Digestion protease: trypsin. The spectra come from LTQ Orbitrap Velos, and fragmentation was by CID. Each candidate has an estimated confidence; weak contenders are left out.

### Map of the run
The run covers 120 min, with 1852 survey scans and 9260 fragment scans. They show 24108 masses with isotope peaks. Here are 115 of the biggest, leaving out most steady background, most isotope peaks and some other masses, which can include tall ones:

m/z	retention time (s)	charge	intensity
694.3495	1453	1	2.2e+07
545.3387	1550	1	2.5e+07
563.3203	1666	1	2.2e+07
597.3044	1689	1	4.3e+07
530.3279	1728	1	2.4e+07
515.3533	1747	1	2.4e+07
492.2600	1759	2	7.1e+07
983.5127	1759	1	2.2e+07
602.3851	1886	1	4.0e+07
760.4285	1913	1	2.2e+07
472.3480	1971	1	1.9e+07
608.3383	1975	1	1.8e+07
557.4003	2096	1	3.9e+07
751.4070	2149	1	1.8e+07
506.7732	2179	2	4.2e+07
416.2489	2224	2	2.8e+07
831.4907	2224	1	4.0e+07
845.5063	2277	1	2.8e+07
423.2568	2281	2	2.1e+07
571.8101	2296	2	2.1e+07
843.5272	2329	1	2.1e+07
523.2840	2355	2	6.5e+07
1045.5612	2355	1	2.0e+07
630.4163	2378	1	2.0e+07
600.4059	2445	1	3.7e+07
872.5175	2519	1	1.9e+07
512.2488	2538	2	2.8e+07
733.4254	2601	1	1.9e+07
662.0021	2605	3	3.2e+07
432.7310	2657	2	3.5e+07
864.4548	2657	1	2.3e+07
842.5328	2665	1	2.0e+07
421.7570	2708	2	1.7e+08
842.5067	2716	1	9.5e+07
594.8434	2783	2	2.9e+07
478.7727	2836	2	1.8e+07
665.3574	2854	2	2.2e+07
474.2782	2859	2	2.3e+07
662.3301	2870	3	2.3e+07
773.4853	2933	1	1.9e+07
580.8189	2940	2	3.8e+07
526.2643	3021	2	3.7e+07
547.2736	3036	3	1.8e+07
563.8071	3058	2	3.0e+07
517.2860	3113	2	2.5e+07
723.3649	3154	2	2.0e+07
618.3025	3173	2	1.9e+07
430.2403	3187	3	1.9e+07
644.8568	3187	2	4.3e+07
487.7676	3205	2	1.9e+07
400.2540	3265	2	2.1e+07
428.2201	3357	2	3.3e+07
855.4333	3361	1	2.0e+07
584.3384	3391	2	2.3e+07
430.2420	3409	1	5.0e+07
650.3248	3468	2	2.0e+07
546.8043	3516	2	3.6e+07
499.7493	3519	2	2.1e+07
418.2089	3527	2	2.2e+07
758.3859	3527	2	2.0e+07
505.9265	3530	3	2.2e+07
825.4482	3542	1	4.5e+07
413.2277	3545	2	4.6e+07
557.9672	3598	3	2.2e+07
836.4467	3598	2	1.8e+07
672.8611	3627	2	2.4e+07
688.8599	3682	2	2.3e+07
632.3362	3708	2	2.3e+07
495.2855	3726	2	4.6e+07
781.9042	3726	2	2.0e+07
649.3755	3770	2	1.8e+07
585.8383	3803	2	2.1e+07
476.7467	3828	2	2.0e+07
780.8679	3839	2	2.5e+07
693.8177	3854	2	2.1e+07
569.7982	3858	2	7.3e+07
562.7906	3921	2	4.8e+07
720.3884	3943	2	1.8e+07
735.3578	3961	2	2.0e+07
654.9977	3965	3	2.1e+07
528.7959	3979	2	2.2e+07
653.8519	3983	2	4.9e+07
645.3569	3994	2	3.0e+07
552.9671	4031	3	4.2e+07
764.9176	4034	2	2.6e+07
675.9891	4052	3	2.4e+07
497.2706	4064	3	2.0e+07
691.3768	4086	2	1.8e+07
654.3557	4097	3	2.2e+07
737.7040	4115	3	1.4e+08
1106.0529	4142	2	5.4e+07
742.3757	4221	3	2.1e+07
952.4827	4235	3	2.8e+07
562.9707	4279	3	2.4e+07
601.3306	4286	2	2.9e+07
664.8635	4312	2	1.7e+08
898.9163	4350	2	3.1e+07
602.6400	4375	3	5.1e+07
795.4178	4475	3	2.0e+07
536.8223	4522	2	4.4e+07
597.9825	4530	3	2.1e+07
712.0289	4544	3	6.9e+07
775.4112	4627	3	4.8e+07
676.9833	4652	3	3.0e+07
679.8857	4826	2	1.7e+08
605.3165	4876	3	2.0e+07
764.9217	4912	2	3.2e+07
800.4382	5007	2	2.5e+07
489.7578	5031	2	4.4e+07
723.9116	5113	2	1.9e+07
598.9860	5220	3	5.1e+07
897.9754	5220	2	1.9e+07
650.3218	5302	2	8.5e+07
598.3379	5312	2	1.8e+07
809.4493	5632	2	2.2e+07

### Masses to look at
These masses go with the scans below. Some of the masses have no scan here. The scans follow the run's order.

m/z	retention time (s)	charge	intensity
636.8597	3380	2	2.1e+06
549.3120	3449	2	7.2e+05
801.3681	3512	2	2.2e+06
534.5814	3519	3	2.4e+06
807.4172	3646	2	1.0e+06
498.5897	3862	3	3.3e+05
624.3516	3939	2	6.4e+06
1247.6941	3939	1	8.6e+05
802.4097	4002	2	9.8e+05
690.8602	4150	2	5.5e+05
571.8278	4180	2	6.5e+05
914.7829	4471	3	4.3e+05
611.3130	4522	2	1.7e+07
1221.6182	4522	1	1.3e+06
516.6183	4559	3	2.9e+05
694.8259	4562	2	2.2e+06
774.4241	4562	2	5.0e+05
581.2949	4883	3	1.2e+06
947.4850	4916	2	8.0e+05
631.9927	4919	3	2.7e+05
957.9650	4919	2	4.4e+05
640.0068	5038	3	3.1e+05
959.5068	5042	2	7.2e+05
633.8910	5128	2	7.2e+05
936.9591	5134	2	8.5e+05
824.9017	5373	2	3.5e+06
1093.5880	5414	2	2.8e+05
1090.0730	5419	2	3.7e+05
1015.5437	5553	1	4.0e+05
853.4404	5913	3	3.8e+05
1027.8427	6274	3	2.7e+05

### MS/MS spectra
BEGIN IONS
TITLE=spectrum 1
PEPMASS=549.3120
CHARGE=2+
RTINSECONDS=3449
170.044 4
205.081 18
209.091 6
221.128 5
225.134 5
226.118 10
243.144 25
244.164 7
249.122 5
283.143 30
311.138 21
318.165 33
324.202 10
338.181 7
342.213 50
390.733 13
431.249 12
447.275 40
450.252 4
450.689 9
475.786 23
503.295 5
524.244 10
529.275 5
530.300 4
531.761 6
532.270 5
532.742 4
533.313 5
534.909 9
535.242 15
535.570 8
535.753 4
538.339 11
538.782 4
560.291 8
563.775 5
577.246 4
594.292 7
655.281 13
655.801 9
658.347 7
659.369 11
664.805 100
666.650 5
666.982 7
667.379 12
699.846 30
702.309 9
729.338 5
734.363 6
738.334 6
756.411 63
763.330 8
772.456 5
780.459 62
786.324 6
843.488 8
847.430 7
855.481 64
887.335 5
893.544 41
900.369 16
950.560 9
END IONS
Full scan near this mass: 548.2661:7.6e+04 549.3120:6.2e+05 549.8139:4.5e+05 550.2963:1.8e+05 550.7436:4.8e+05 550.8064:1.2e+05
Shortlist:
1) NKVPVEIIGE [confident]
Fragment assignments:
855.481,y8
756.411,y7
780.459,b7
342.213,b3
893.544,b8
447.275,b8++
318.165,y3
243.144,b2
475.786,b9++
205.081,y2
390.733,b7++
667.379,b6
431.249,y4
226.118,b2-NH3
324.202,b3-H2O
950.560,b9
560.291,y5
225.134,b2-H2O

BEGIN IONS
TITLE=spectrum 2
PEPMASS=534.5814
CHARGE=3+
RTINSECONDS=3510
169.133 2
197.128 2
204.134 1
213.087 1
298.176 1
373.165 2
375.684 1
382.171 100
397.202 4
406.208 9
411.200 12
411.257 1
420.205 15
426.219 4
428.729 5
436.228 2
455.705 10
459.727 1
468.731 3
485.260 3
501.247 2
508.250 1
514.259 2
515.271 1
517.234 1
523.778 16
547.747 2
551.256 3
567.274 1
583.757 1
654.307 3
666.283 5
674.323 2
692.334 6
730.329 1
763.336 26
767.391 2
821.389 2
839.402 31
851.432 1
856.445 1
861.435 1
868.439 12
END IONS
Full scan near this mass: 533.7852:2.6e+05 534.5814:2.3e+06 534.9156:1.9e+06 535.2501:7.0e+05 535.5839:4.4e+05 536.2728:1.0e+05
Shortlist:
1) AALHDPSFPDDFNR [confident]
Fragment assignments:
382.171,y6++
839.402,b8
763.336,y6
420.205,b8++
411.200,b8-H2O++
455.705,y7++
692.334,b7
666.283,y5
468.731,b9++
551.256,y4
821.389,b8-H2O
674.323,b7-H2O
373.165,y6-H2O++
547.747,y9++
436.228,y3
459.727,b9-H2O++
508.250,b5
730.329,y12++
583.757,b11++
517.234,b10-H2O++
213.087,internal-DP

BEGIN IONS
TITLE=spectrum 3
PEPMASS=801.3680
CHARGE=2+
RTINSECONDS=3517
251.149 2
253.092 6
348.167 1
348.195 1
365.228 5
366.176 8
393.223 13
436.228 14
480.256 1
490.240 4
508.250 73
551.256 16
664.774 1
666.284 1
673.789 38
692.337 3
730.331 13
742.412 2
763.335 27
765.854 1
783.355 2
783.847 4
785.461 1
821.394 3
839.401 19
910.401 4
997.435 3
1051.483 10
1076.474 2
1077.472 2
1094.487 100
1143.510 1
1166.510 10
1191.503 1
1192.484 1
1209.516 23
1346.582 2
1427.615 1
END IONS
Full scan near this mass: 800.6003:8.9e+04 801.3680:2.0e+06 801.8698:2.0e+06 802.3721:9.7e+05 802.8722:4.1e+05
Same neutral mass as scan 2, in a different charge state and at about the same time. Shared peaks include that scan's b5, b7, b8, y3, y4, y5, y6 and y12++.
Shortlist:
1) AALHDPSFPDDFNR [confident]
Fragment assignments:
1094.487,y9
508.250,b5
673.789,y11++
763.335,y6
1209.516,y10
839.401,b8
551.256,y4
436.228,y3
393.223,b4
730.331,y12++
1051.483,b10
1166.510,b11
366.176,internal-LHD
253.092,internal-HD
365.228,a4
910.401,y7
490.240,b5-H2O
997.435,y8
821.394,b8-H2O
692.337,b7
1077.472,y9-NH3
1346.582,y11
1076.474,y9-H2O
251.149,internal-LH
1192.484,y10-NH3
765.854,y13++
1191.503,y10-H2O
480.256,a5
1427.615,b13
666.284,y5

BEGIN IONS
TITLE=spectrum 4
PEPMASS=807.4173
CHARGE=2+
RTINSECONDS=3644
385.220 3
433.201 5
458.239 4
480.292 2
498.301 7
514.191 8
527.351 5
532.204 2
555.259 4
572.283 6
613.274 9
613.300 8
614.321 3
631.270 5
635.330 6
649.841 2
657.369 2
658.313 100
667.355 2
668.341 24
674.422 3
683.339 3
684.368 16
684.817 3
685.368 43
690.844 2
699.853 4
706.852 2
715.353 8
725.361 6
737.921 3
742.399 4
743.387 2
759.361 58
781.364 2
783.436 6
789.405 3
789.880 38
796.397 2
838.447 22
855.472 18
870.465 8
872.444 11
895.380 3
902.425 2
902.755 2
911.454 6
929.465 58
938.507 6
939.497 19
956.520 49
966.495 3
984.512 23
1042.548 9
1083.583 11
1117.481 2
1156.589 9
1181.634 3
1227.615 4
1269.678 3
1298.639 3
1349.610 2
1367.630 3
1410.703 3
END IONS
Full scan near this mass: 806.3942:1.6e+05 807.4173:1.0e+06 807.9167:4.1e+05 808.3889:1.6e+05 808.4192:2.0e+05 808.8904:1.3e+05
Shortlist:
1) AIMAANIGLTPQNDGK [confident]
Fragment assignments:
658.313,y6
929.465,y9
759.361,y7
956.520,b10
685.368,b7
668.341,b7-NH3
838.447,b9-NH3
939.497,b10-NH3
855.472,b9
872.444,y8
1156.589,y11
1042.548,y10
715.353,y14++
572.283,b6
725.361,b8-NH3
938.507,b10-H2O
911.454,y9-H2O
433.201,y4
555.259,b6-NH3
458.239,b5
742.399,b8
1227.615,y12
1181.634,b12
1410.703,b14
614.321,y12++
657.369,a7
649.841,y13++
667.355,b7-H2O
706.852,y14-NH3++

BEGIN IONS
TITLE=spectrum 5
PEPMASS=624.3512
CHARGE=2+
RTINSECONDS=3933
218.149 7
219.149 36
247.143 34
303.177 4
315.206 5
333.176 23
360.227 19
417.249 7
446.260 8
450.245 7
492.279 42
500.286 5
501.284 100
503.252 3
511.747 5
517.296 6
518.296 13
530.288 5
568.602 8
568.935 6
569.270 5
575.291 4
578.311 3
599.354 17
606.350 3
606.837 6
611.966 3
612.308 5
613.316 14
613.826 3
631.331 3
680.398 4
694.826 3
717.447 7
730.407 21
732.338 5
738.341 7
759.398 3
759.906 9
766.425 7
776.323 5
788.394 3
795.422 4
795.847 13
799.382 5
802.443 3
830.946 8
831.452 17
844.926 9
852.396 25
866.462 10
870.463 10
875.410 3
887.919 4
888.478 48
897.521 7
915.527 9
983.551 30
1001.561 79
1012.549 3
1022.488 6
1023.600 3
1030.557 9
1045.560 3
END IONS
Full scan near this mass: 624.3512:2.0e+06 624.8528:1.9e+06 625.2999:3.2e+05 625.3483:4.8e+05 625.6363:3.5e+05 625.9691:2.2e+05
Shortlist:
1) FVLGTVNAIDAK [confident]
Fragment assignments:
501.284,y10++
1001.561,y10
888.478,y9
492.279,y10-H2O++
219.149,a2
247.143,b2
983.551,y10-H2O
333.176,y3
730.407,y7
360.227,b3
831.452,y8
599.354,b6-H2O
518.296,b5
870.463,y9-H2O
1030.557,b10
915.527,b9
446.260,y4
218.149,y2
417.249,b4
897.521,b9-H2O
517.296,y5
500.286,b5-H2O
1012.549,b10-H2O
802.443,b8

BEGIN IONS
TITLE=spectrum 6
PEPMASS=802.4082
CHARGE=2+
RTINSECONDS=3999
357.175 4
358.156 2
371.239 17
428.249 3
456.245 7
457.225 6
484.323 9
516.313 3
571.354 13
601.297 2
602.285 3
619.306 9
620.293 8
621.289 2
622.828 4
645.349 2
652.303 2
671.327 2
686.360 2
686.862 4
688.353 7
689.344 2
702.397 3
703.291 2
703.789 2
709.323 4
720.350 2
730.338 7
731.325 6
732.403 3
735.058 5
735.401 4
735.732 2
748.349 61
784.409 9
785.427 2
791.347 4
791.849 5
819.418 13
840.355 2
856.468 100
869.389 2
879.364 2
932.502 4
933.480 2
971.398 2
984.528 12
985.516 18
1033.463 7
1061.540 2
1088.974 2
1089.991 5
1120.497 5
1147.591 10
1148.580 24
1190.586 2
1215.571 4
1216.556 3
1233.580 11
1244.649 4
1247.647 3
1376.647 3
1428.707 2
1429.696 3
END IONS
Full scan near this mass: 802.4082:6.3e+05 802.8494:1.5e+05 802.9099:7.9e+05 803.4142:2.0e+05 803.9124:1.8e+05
Shortlist:
1) LDQVYQ[Deamidated]PGMSLPVR [confident]
Fragment assignments:
856.468,y8
748.349,b6
1148.580,y10
985.516,y9
371.239,y3
571.354,y5
1233.580,b11
484.323,y4
619.306,b5
1033.463,b9
730.338,b6-H2O
456.245,b4
688.353,y12++
731.325,b6-NH3
1120.497,b10
357.175,b3
1215.571,b11-H2O
1247.647,y11
602.285,b5-NH3
428.249,a4
1429.696,b13
702.397,y6
1216.556,b11-NH3
720.350,a6
601.297,b5-H2O

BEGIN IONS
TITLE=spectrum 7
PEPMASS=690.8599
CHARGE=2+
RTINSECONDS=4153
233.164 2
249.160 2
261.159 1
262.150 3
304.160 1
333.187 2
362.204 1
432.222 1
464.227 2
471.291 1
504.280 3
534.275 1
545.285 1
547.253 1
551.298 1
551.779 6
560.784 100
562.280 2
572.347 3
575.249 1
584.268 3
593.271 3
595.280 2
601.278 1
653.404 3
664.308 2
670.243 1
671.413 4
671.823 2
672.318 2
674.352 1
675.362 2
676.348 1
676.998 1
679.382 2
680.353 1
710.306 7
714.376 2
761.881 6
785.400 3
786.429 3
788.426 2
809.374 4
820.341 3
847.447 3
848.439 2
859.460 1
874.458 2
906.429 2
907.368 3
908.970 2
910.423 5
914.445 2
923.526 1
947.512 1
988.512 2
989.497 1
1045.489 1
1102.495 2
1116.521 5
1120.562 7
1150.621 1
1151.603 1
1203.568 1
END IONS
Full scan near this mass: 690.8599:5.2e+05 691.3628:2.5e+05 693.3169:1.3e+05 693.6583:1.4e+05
Shortlist:
1) FLPLTVDYQER [confident]
Fragment assignments:
560.784,y9++
1120.562,y9
710.306,y5
551.779,y9-H2O++
910.423,y7
809.374,y6
671.413,b6
653.404,b6-H2O
572.347,b5
786.429,b7
595.280,y4
233.164,a2
304.160,y2
261.159,b2
432.222,y3
471.291,b4

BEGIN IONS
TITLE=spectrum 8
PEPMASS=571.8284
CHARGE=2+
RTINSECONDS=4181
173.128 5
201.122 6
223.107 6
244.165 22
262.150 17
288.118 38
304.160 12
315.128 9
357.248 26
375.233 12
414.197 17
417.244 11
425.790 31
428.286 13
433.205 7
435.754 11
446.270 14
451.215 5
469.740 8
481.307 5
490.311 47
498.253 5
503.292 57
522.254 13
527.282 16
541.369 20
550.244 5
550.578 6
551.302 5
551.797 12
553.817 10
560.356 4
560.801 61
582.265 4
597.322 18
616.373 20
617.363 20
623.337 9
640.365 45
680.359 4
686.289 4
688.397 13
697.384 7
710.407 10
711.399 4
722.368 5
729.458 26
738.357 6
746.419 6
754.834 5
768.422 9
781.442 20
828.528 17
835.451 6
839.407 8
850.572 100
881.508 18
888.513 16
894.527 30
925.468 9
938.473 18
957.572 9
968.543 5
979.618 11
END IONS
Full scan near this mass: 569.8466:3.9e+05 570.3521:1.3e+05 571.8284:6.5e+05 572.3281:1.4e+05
Shortlist:
1) NAEVLLGALSR [confident]
Fragment assignments:
503.292,y5
640.365,b6
729.458,y7
616.373,y6
881.508,b9
414.197,b4
262.150,y2
828.528,y8
527.282,b5
446.270,y4
375.233,y3
768.422,b8
315.128,b3
957.572,y9
623.337,b6-NH3
697.384,b7
968.543,b10
680.359,b7-NH3

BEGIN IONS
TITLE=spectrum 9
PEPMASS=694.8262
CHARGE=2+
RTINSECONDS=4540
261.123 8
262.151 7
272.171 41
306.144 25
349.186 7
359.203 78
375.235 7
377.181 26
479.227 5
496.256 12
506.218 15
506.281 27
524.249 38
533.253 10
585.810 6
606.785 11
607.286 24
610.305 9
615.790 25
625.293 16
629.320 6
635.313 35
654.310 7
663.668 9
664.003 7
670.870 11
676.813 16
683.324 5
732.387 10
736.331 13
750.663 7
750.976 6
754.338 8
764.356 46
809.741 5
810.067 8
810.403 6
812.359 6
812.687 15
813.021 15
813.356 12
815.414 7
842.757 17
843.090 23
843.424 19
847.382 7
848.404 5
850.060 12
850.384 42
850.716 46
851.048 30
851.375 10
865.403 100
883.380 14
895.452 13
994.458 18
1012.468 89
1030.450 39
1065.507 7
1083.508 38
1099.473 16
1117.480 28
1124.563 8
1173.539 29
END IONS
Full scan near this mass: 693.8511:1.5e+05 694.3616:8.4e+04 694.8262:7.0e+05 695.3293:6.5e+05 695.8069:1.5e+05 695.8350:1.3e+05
Shortlist:
1) TGFAFTEEFSPR [confident]
Fragment assignments:
865.403,y7
1012.468,y8
359.203,y3
764.356,y6
272.171,y2
1030.450,b9
524.249,b5
1083.508,y9
635.313,y5
1117.480,b10
377.181,b4
615.790,y10++
306.144,b3
607.286,b6-H2O
994.458,y8-H2O
625.293,b6
1099.473,b10-H2O
883.380,b8
736.331,b7-H2O
496.256,a5
606.785,y10-H2O++
533.253,y9-H2O++
754.338,b7
349.186,a4

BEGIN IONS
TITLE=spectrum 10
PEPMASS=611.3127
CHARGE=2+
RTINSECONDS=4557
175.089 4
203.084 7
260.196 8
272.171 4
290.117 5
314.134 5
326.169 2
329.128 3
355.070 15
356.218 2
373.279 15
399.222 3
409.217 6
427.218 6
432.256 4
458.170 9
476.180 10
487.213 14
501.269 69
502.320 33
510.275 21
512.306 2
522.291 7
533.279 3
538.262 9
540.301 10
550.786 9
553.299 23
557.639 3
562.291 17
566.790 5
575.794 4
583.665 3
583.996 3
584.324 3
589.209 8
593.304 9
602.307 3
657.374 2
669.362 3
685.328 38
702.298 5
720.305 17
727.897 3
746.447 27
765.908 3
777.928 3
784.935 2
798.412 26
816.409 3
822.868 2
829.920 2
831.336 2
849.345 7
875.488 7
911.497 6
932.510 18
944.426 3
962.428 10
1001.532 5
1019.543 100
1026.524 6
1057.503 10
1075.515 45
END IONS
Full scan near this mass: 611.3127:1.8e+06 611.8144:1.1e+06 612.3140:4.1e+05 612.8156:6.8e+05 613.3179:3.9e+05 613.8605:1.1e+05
Shortlist:
1) AMSGEMLELIK [confident]
Fragment assignments:
1019.543,y9
501.269,y9-H2O++
1075.515,b10
502.320,y4
746.447,y6
510.275,y9++
932.510,y8
720.305,b7
373.279,y3
962.428,b9
476.180,b5
1057.503,b10-H2O
458.170,b5-H2O
260.196,y2
589.209,b6-H2O
875.488,y7
849.345,b8
203.084,b2
1001.532,y9-H2O
566.790,y10-H2O++
702.298,b7-H2O
290.117,b3
175.089,a2
575.794,y10++
944.426,b9-H2O
602.307,parent-H2O++
329.128,b4-H2O
356.218,internal-LEL
831.336,b8-H2O

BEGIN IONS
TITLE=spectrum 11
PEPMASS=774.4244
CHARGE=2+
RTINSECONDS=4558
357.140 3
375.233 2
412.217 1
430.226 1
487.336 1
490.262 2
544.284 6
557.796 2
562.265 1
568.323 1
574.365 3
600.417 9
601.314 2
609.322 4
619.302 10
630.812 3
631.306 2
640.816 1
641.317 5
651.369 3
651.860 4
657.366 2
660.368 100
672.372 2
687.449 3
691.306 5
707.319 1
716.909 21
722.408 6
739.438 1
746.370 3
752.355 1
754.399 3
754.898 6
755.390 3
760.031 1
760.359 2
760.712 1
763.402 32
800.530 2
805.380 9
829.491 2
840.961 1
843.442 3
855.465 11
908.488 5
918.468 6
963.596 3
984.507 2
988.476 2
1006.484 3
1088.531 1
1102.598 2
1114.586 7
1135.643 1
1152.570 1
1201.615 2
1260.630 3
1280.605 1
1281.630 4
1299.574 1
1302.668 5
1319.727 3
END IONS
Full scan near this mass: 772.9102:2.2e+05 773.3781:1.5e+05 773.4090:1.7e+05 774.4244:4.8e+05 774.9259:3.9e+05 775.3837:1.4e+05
Shortlist:
1) N[Deamidated]IPSGDYILSAIKR [fairly confident]
2) NIPSGDYILSAIKR selected as M+1 [doubtful]
Fragment assignments for the first candidate:
660.368,y12++
716.909,y13++
651.860,y12-NH3++
687.449,y6
574.365,y5
1319.727,y12
357.140,internal-PSGD
963.596,y8
800.530,y7
568.323,y10++
487.336,y4
1135.643,y10

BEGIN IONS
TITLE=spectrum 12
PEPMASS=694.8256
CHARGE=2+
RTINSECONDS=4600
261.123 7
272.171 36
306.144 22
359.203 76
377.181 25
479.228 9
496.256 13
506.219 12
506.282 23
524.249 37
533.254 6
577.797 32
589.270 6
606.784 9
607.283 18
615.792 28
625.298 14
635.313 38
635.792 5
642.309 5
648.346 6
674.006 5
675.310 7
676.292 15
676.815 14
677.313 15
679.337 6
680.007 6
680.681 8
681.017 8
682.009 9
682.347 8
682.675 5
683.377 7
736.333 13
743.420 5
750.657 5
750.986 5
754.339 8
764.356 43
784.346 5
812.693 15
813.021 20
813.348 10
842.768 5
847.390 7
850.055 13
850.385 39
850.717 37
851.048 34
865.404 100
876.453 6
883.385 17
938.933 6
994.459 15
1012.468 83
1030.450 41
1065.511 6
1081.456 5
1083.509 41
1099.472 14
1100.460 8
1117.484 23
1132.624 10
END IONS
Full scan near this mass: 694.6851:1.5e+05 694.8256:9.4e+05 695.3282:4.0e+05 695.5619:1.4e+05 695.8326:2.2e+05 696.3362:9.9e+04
Same precursor as scan 9. Shared peaks include that scan's y2, y3, y5, y6, y7, y8, y9 and y10++.
Shortlist:
1) TGFAFTEEFSPR [confident]
Fragment assignments:
865.404,y7
1012.468,y8
359.203,y3
764.356,y6
1030.450,b9
1083.509,y9
635.313,y5
524.249,b5
272.171,y2
615.792,y10++
377.181,b4
1117.484,b10
306.144,b3
607.283,b6-H2O
883.385,b8
994.459,y8-H2O
625.298,b6
1099.472,b10-H2O
496.256,a5
736.333,b7-H2O
606.784,y10-H2O++
754.339,b7
847.390,y7-H2O
533.254,y9-H2O++
635.792,y11-NH3++

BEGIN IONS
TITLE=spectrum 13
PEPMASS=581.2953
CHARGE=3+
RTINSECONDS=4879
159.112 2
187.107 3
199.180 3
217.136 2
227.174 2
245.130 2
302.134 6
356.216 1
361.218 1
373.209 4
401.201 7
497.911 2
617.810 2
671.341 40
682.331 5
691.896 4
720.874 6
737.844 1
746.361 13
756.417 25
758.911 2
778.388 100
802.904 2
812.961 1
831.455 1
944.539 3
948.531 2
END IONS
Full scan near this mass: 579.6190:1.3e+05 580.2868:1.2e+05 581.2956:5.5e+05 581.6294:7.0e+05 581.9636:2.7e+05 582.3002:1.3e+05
Shortlist:
1) SVDVPLSIDDFEHIR [tentative]
Fragment assignments:
778.388,y13++
671.341,y11++
401.201,b4
720.874,y12++
302.134,b3
373.209,a4
187.107,b2
159.112,a2

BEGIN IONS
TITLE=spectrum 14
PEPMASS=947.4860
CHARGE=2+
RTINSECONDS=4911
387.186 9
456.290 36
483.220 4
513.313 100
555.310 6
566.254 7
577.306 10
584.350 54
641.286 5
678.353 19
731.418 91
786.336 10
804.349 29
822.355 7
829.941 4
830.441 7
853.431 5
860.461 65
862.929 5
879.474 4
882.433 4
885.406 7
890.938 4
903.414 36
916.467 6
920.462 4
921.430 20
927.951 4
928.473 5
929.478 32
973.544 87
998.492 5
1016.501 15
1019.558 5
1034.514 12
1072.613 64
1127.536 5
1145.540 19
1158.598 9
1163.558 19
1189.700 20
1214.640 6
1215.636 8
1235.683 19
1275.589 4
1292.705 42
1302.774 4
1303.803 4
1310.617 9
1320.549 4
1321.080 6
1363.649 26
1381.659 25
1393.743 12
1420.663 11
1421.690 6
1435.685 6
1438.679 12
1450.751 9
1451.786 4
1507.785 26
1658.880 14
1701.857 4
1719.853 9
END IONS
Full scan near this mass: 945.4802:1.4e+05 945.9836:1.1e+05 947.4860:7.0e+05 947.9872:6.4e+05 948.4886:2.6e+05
Shortlist:
1) IGTDGGTGYVLEFAGPAIR [confident]
Fragment assignments:
513.313,y5
731.418,y7
973.544,y9
860.461,y8
1072.613,y10
584.350,y6
1292.705,y12
903.414,b10-H2O
456.290,y4
804.349,b9-H2O
1363.649,b14-H2O
1507.785,y15
1381.659,b14
921.430,b10
1145.540,b12-H2O
1163.558,b12
1235.683,y11
1016.501,b11-H2O
1393.743,y13
1034.514,b11
1438.679,b15
1420.663,b15-H2O
1310.617,b13
387.186,b4
1450.751,y14
1719.853,b18
822.355,b9
641.286,b8-H2O
853.431,y17-H2O++
890.938,y18++
882.433,y18-NH3++
483.220,b6-H2O
1701.857,b18-H2O

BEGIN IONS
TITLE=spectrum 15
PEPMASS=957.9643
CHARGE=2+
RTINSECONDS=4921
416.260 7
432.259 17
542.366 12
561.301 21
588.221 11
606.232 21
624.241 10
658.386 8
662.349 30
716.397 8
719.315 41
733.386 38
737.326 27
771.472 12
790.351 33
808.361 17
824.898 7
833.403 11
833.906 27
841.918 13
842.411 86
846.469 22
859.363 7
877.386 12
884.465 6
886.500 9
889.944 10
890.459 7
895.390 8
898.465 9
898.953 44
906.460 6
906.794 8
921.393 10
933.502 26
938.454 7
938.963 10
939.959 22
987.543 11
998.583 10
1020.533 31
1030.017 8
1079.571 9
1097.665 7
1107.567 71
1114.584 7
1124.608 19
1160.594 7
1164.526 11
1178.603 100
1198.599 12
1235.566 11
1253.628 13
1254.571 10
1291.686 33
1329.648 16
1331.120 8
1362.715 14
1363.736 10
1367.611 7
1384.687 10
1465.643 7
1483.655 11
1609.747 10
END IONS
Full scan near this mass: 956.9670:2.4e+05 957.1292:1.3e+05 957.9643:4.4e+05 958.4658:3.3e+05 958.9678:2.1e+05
Shortlist:
1) TFGCGSAIASSSLATEWVK [confident]
Fragment assignments:
1178.603,y11
1107.567,y10
719.315,b8-H2O
733.386,y6
1291.686,y12
790.351,b9-H2O
1020.533,y9
662.349,y5
833.906,y17++
737.326,b8
933.502,y8
846.469,y7
606.232,b7-H2O
561.301,y4
432.259,y3
808.361,b9
1362.715,y13
877.386,b10-H2O
1164.526,b13-H2O
1235.566,b14-H2O
624.241,b7
895.390,b10
824.898,y17-H2O++
1160.594,y11-H2O

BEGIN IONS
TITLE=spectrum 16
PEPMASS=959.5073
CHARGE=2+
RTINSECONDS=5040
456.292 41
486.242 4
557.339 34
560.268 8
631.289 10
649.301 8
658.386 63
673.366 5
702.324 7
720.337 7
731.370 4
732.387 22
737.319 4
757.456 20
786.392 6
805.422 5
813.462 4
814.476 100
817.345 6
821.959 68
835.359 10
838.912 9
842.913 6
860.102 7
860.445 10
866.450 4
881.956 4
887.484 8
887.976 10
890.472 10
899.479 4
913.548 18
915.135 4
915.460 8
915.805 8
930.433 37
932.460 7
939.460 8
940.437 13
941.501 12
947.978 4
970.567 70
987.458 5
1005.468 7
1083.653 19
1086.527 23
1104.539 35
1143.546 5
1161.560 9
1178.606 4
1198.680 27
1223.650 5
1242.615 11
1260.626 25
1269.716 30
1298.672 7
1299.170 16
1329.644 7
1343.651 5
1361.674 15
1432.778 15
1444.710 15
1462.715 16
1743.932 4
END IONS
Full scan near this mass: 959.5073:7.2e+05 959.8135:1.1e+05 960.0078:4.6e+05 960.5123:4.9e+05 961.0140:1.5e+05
Shortlist:
1) GSMPLYADIGVGVTTPLAR [confident]
Fragment assignments:
814.476,y8
970.567,y10
821.959,y16++
658.386,y6
456.292,y4
930.433,b9-H2O
1104.539,b11
557.339,y5
1269.716,y13
1198.680,y12
1260.626,b13
1086.527,b11-H2O
757.456,y7
1083.653,y11
913.548,y9
1462.715,b15
1432.778,y14
1361.674,b14
1444.710,b15-H2O
1242.615,b13-H2O
835.359,b8
631.289,b6-H2O
1161.560,b12
649.301,b6
560.268,internal-PLYAD
887.484,y17++
702.324,b7-H2O
720.337,b7
1005.468,b10
987.458,b10-H2O
1143.546,b12-H2O
486.242,b5

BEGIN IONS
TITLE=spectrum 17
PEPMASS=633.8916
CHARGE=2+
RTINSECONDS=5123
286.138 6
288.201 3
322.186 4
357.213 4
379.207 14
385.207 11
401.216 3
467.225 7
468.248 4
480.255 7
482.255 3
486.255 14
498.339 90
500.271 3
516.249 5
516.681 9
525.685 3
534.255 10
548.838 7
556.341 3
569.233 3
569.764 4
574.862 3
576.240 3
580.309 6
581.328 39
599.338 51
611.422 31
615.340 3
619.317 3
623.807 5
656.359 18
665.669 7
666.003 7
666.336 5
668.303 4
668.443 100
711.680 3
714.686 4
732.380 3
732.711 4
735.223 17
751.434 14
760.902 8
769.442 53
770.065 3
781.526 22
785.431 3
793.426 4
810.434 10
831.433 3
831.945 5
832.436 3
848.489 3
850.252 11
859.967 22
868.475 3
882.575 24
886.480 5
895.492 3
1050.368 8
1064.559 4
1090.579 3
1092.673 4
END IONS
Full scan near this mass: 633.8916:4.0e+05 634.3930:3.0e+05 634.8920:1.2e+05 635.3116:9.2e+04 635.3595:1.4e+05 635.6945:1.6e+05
Shortlist:
1) AVN[Deamidated]VTIGLPILR [confident]
Fragment assignments:
668.443,y6
498.339,y4
769.442,b8
599.338,b6
581.328,b6-H2O
611.422,y5
882.575,y8
781.526,y7
656.359,b7
486.255,b5
751.434,b8-H2O
385.207,b4
548.838,y10++
286.138,b3
357.213,a4
468.248,b5-H2O
288.201,y2
848.489,b9-H2O

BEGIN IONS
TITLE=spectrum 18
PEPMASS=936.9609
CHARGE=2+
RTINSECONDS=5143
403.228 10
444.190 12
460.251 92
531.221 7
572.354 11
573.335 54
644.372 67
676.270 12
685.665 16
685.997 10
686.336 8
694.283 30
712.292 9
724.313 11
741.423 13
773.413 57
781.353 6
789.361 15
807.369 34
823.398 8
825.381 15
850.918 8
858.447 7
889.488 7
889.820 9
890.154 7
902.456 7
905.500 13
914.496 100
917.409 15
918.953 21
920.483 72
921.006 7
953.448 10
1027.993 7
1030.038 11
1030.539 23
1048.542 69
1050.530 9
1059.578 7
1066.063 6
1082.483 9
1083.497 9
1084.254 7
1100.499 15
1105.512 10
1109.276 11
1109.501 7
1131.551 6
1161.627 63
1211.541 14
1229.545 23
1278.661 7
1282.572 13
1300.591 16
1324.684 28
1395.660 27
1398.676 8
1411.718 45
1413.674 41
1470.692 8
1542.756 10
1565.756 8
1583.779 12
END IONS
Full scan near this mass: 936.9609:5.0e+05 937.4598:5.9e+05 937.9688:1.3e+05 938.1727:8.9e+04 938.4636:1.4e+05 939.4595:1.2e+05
Shortlist:
1) ATGTMSYLQFEALGLDR [confident]
Fragment assignments:
460.251,y4
920.483,y8
1048.542,y9
644.372,y6
1161.627,y10
773.413,y7
573.335,y5
1411.718,y12
1413.674,b13
807.369,b8-H2O
694.283,b7-H2O
1324.684,y11
1395.660,b13-H2O
1030.539,y9-H2O
1229.545,b11
1300.591,b12
1100.499,b10
825.381,b8
1211.541,b11-H2O
1282.572,b12-H2O
1583.779,b15
444.190,b5-H2O
953.448,b9
1542.756,y13
403.228,y3
1082.483,b10-H2O
712.292,b7
1565.756,b15-H2O
850.918,y15++
1470.692,b14
531.221,b6-H2O

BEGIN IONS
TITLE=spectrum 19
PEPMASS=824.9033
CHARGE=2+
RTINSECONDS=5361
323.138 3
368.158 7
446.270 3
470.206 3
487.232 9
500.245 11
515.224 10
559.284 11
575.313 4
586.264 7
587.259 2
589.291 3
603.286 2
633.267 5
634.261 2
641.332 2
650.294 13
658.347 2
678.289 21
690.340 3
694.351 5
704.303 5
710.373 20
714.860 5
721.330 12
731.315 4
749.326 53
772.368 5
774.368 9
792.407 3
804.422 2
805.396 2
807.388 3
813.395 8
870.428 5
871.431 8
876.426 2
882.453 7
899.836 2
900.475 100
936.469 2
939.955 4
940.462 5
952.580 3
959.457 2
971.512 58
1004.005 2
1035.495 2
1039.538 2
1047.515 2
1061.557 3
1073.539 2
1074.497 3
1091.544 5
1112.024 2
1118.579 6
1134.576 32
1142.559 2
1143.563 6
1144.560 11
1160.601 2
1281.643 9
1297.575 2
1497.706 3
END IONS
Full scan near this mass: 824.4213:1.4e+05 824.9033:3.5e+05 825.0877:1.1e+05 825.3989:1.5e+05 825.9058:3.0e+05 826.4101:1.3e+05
Shortlist:
1) YGFFYAPLDESLAR [confident]
Fragment assignments:
900.475,y8
971.512,y9
749.326,b6
1134.576,y10
678.289,b5
650.294,a5
721.330,a6
515.224,b4
487.232,a4
1281.643,y11
368.158,b3
714.860,y12++
575.313,y5
731.315,b6-H2O
690.340,y6
1074.497,b9
446.270,y4
959.457,b8

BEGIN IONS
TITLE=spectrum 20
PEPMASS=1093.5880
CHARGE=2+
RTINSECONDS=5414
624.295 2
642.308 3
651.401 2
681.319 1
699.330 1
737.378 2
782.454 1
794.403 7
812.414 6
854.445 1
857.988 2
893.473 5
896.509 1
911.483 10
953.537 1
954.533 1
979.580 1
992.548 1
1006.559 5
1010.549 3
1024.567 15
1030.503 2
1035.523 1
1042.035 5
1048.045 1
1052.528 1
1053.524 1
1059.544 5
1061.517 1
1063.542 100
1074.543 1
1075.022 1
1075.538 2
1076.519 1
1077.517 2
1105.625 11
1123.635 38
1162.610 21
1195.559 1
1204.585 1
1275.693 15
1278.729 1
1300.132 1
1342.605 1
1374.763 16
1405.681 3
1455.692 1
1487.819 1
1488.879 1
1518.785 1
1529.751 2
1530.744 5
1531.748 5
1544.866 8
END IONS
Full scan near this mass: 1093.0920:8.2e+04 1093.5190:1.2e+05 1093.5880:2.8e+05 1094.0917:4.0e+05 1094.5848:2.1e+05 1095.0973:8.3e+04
Shortlist:
1) GGIEDGIGIVLVPTQNVTEFK [fairly confident]
Fragment assignments:
1063.542,y9
1123.635,b12
1162.610,y10
1374.763,y12
1275.693,y11
1024.567,b11
1105.625,b12-H2O
911.483,b10
1544.866,y14
794.403,b9-H2O
812.414,b9
1006.559,b11-H2O
893.473,b10-H2O
642.308,b7
624.295,b7-H2O
857.988,y16++
737.378,y6
681.319,b8-H2O
699.330,b8

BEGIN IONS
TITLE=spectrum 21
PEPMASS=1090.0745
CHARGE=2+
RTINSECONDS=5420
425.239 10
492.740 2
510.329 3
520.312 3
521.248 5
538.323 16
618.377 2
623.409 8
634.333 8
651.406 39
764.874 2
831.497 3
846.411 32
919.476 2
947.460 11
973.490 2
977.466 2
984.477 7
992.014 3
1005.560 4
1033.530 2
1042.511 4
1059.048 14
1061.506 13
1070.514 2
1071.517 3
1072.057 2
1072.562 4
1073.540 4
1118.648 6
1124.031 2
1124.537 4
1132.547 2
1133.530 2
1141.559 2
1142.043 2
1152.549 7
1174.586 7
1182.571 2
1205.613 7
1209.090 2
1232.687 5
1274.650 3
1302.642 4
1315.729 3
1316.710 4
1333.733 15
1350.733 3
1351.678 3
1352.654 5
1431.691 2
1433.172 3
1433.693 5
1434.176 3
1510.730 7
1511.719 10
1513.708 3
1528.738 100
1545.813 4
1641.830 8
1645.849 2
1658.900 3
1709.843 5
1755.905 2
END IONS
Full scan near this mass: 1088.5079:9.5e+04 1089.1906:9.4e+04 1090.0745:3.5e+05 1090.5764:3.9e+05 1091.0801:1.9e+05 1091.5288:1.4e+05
Shortlist:
1) PVIDLLPEQLNTPDLGGTMR [confident]
Fragment assignments:
1528.738,y14
651.406,b6
846.411,y8
538.323,b5
1333.733,b12
1061.506,y10
947.460,y9
425.239,b4
1511.719,y14-NH3
1641.830,y15
623.409,a6
634.333,y6
1174.586,y11
1510.730,y14-H2O
1118.648,b10
1232.687,b11
521.248,y5
1005.560,b9
1302.642,y12
1316.710,b12-NH3
1545.813,b14
510.329,a5
520.312,b5-H2O
1315.729,b12-H2O
1658.900,b15
992.014,y18++
764.874,y14++
1755.905,b17-NH3
1431.691,y13

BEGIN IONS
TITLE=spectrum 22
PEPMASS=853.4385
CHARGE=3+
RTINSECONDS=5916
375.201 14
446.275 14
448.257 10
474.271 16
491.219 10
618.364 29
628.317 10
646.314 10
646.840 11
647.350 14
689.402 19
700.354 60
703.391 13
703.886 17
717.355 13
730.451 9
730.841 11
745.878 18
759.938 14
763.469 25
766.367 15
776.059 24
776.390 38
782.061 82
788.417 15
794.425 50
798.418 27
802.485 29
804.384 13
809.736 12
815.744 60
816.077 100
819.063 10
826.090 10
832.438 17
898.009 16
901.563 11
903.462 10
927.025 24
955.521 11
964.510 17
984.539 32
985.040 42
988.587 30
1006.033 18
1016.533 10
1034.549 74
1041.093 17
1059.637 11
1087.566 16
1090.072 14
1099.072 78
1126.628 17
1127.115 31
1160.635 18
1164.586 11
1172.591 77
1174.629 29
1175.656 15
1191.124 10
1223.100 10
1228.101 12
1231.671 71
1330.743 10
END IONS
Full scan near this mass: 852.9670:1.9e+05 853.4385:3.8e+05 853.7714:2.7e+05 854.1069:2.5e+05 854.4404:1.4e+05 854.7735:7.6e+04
Shortlist:
1) ITM[Oxidation]EGTDYLILREEDILGVFSK [confident]
Fragment assignments:
816.077,y21+++ isotope
782.061,y20+++
1099.072,y19++
1172.591,y20++
1034.549,y18++
815.744,y21+++
776.390,b13++
763.469,y7
1006.033,y17++
703.886,y12++ isotope
898.009,y15++
759.938,y13++
1090.072,y19-H2O++
703.391,y12++
955.521,y16++
646.840,y11++
491.219,b4
1223.100,y21++

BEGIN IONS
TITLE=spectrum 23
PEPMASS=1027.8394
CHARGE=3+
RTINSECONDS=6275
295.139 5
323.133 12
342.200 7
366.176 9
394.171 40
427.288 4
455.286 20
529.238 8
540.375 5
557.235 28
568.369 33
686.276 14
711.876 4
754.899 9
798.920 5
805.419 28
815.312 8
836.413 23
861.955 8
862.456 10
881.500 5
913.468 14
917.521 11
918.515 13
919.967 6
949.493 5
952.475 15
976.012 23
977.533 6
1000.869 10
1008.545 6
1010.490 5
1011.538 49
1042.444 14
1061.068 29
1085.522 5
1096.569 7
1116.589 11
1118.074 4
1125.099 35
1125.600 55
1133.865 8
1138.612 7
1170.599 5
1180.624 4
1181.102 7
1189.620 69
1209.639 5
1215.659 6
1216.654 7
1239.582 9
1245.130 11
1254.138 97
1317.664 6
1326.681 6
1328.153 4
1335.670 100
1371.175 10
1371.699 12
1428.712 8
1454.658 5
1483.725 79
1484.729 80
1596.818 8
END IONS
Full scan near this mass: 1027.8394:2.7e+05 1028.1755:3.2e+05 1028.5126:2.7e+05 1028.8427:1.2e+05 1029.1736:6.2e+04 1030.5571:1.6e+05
Shortlist:
1) EPGGAYEEQVADLITSGGFDKPVAAFISGR [fairly confident]
Fragment assignments:
1335.670,y25++
1254.138,y24++
1189.620,y23++
1125.600,y22++ isotope
1011.538,y20++
394.171,b5-H2O
1125.099,y22++
1061.068,y21++
557.235,b6-H2O
805.419,y16++
976.012,y19++
952.475,y28+++
1042.444,b10-H2O
686.276,b7-H2O
918.515,y18++
323.133,b4-H2O
1116.589,y22-NH3++
1245.130,y24-H2O++
917.521,y9
862.456,y17++ isotope
1371.175,y26++
754.899,y15++
815.312,b8-H2O
861.955,y17++
342.200,internal-DLI
1181.102,y23-NH3++
1326.681,y25-H2O++
1180.624,y23-H2O++

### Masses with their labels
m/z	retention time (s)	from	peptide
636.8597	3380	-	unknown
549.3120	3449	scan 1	NKVPVEIIGE
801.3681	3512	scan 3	AALHDPSFPDDFNR
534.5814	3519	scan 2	AALHDPSFPDDFNR
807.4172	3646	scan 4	AIMAANIGLTPQNDGK
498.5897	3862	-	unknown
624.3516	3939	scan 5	FVLGTVNAIDAK
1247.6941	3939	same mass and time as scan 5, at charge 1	FVLGTVNAIDAK
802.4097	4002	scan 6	LDQVYQ[Deamidated]PGMSLPVR
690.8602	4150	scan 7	FLPLTVDYQER
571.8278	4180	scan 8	NAEVLLGALSR
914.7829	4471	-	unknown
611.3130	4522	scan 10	AMSGEMLELIK
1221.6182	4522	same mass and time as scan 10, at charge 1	AMSGEMLELIK
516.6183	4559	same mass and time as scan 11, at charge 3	N[Deamidated]IPSGDYILSAIKR
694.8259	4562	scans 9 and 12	TGFAFTEEFSPR
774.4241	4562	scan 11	N[Deamidated]IPSGDYILSAIKR
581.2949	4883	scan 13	SVDVPLSIDDFEHIR (uncertain)
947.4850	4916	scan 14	IGTDGGTGYVLEFAGPAIR
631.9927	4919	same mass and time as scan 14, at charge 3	IGTDGGTGYVLEFAGPAIR
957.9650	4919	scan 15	TFGCGSAIASSSLATEWVK
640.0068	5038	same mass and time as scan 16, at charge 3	GSMPLYADIGVGVTTPLAR
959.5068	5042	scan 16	GSMPLYADIGVGVTTPLAR
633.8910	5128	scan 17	AVN[Deamidated]VTIGLPILR
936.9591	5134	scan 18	ATGTMSYLQFEALGLDR
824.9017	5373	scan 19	YGFFYAPLDESLAR
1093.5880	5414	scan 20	GGIEDGIGIVLVPTQNVTEFK
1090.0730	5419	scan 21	PVIDLLPEQLNTPDLGGTMR
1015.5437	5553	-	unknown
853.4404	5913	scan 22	ITM[Oxidation]EGTDYLILREEDILGVFSK
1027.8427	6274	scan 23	EPGGAYEEQVADLITSGGFDKPVAAFISGR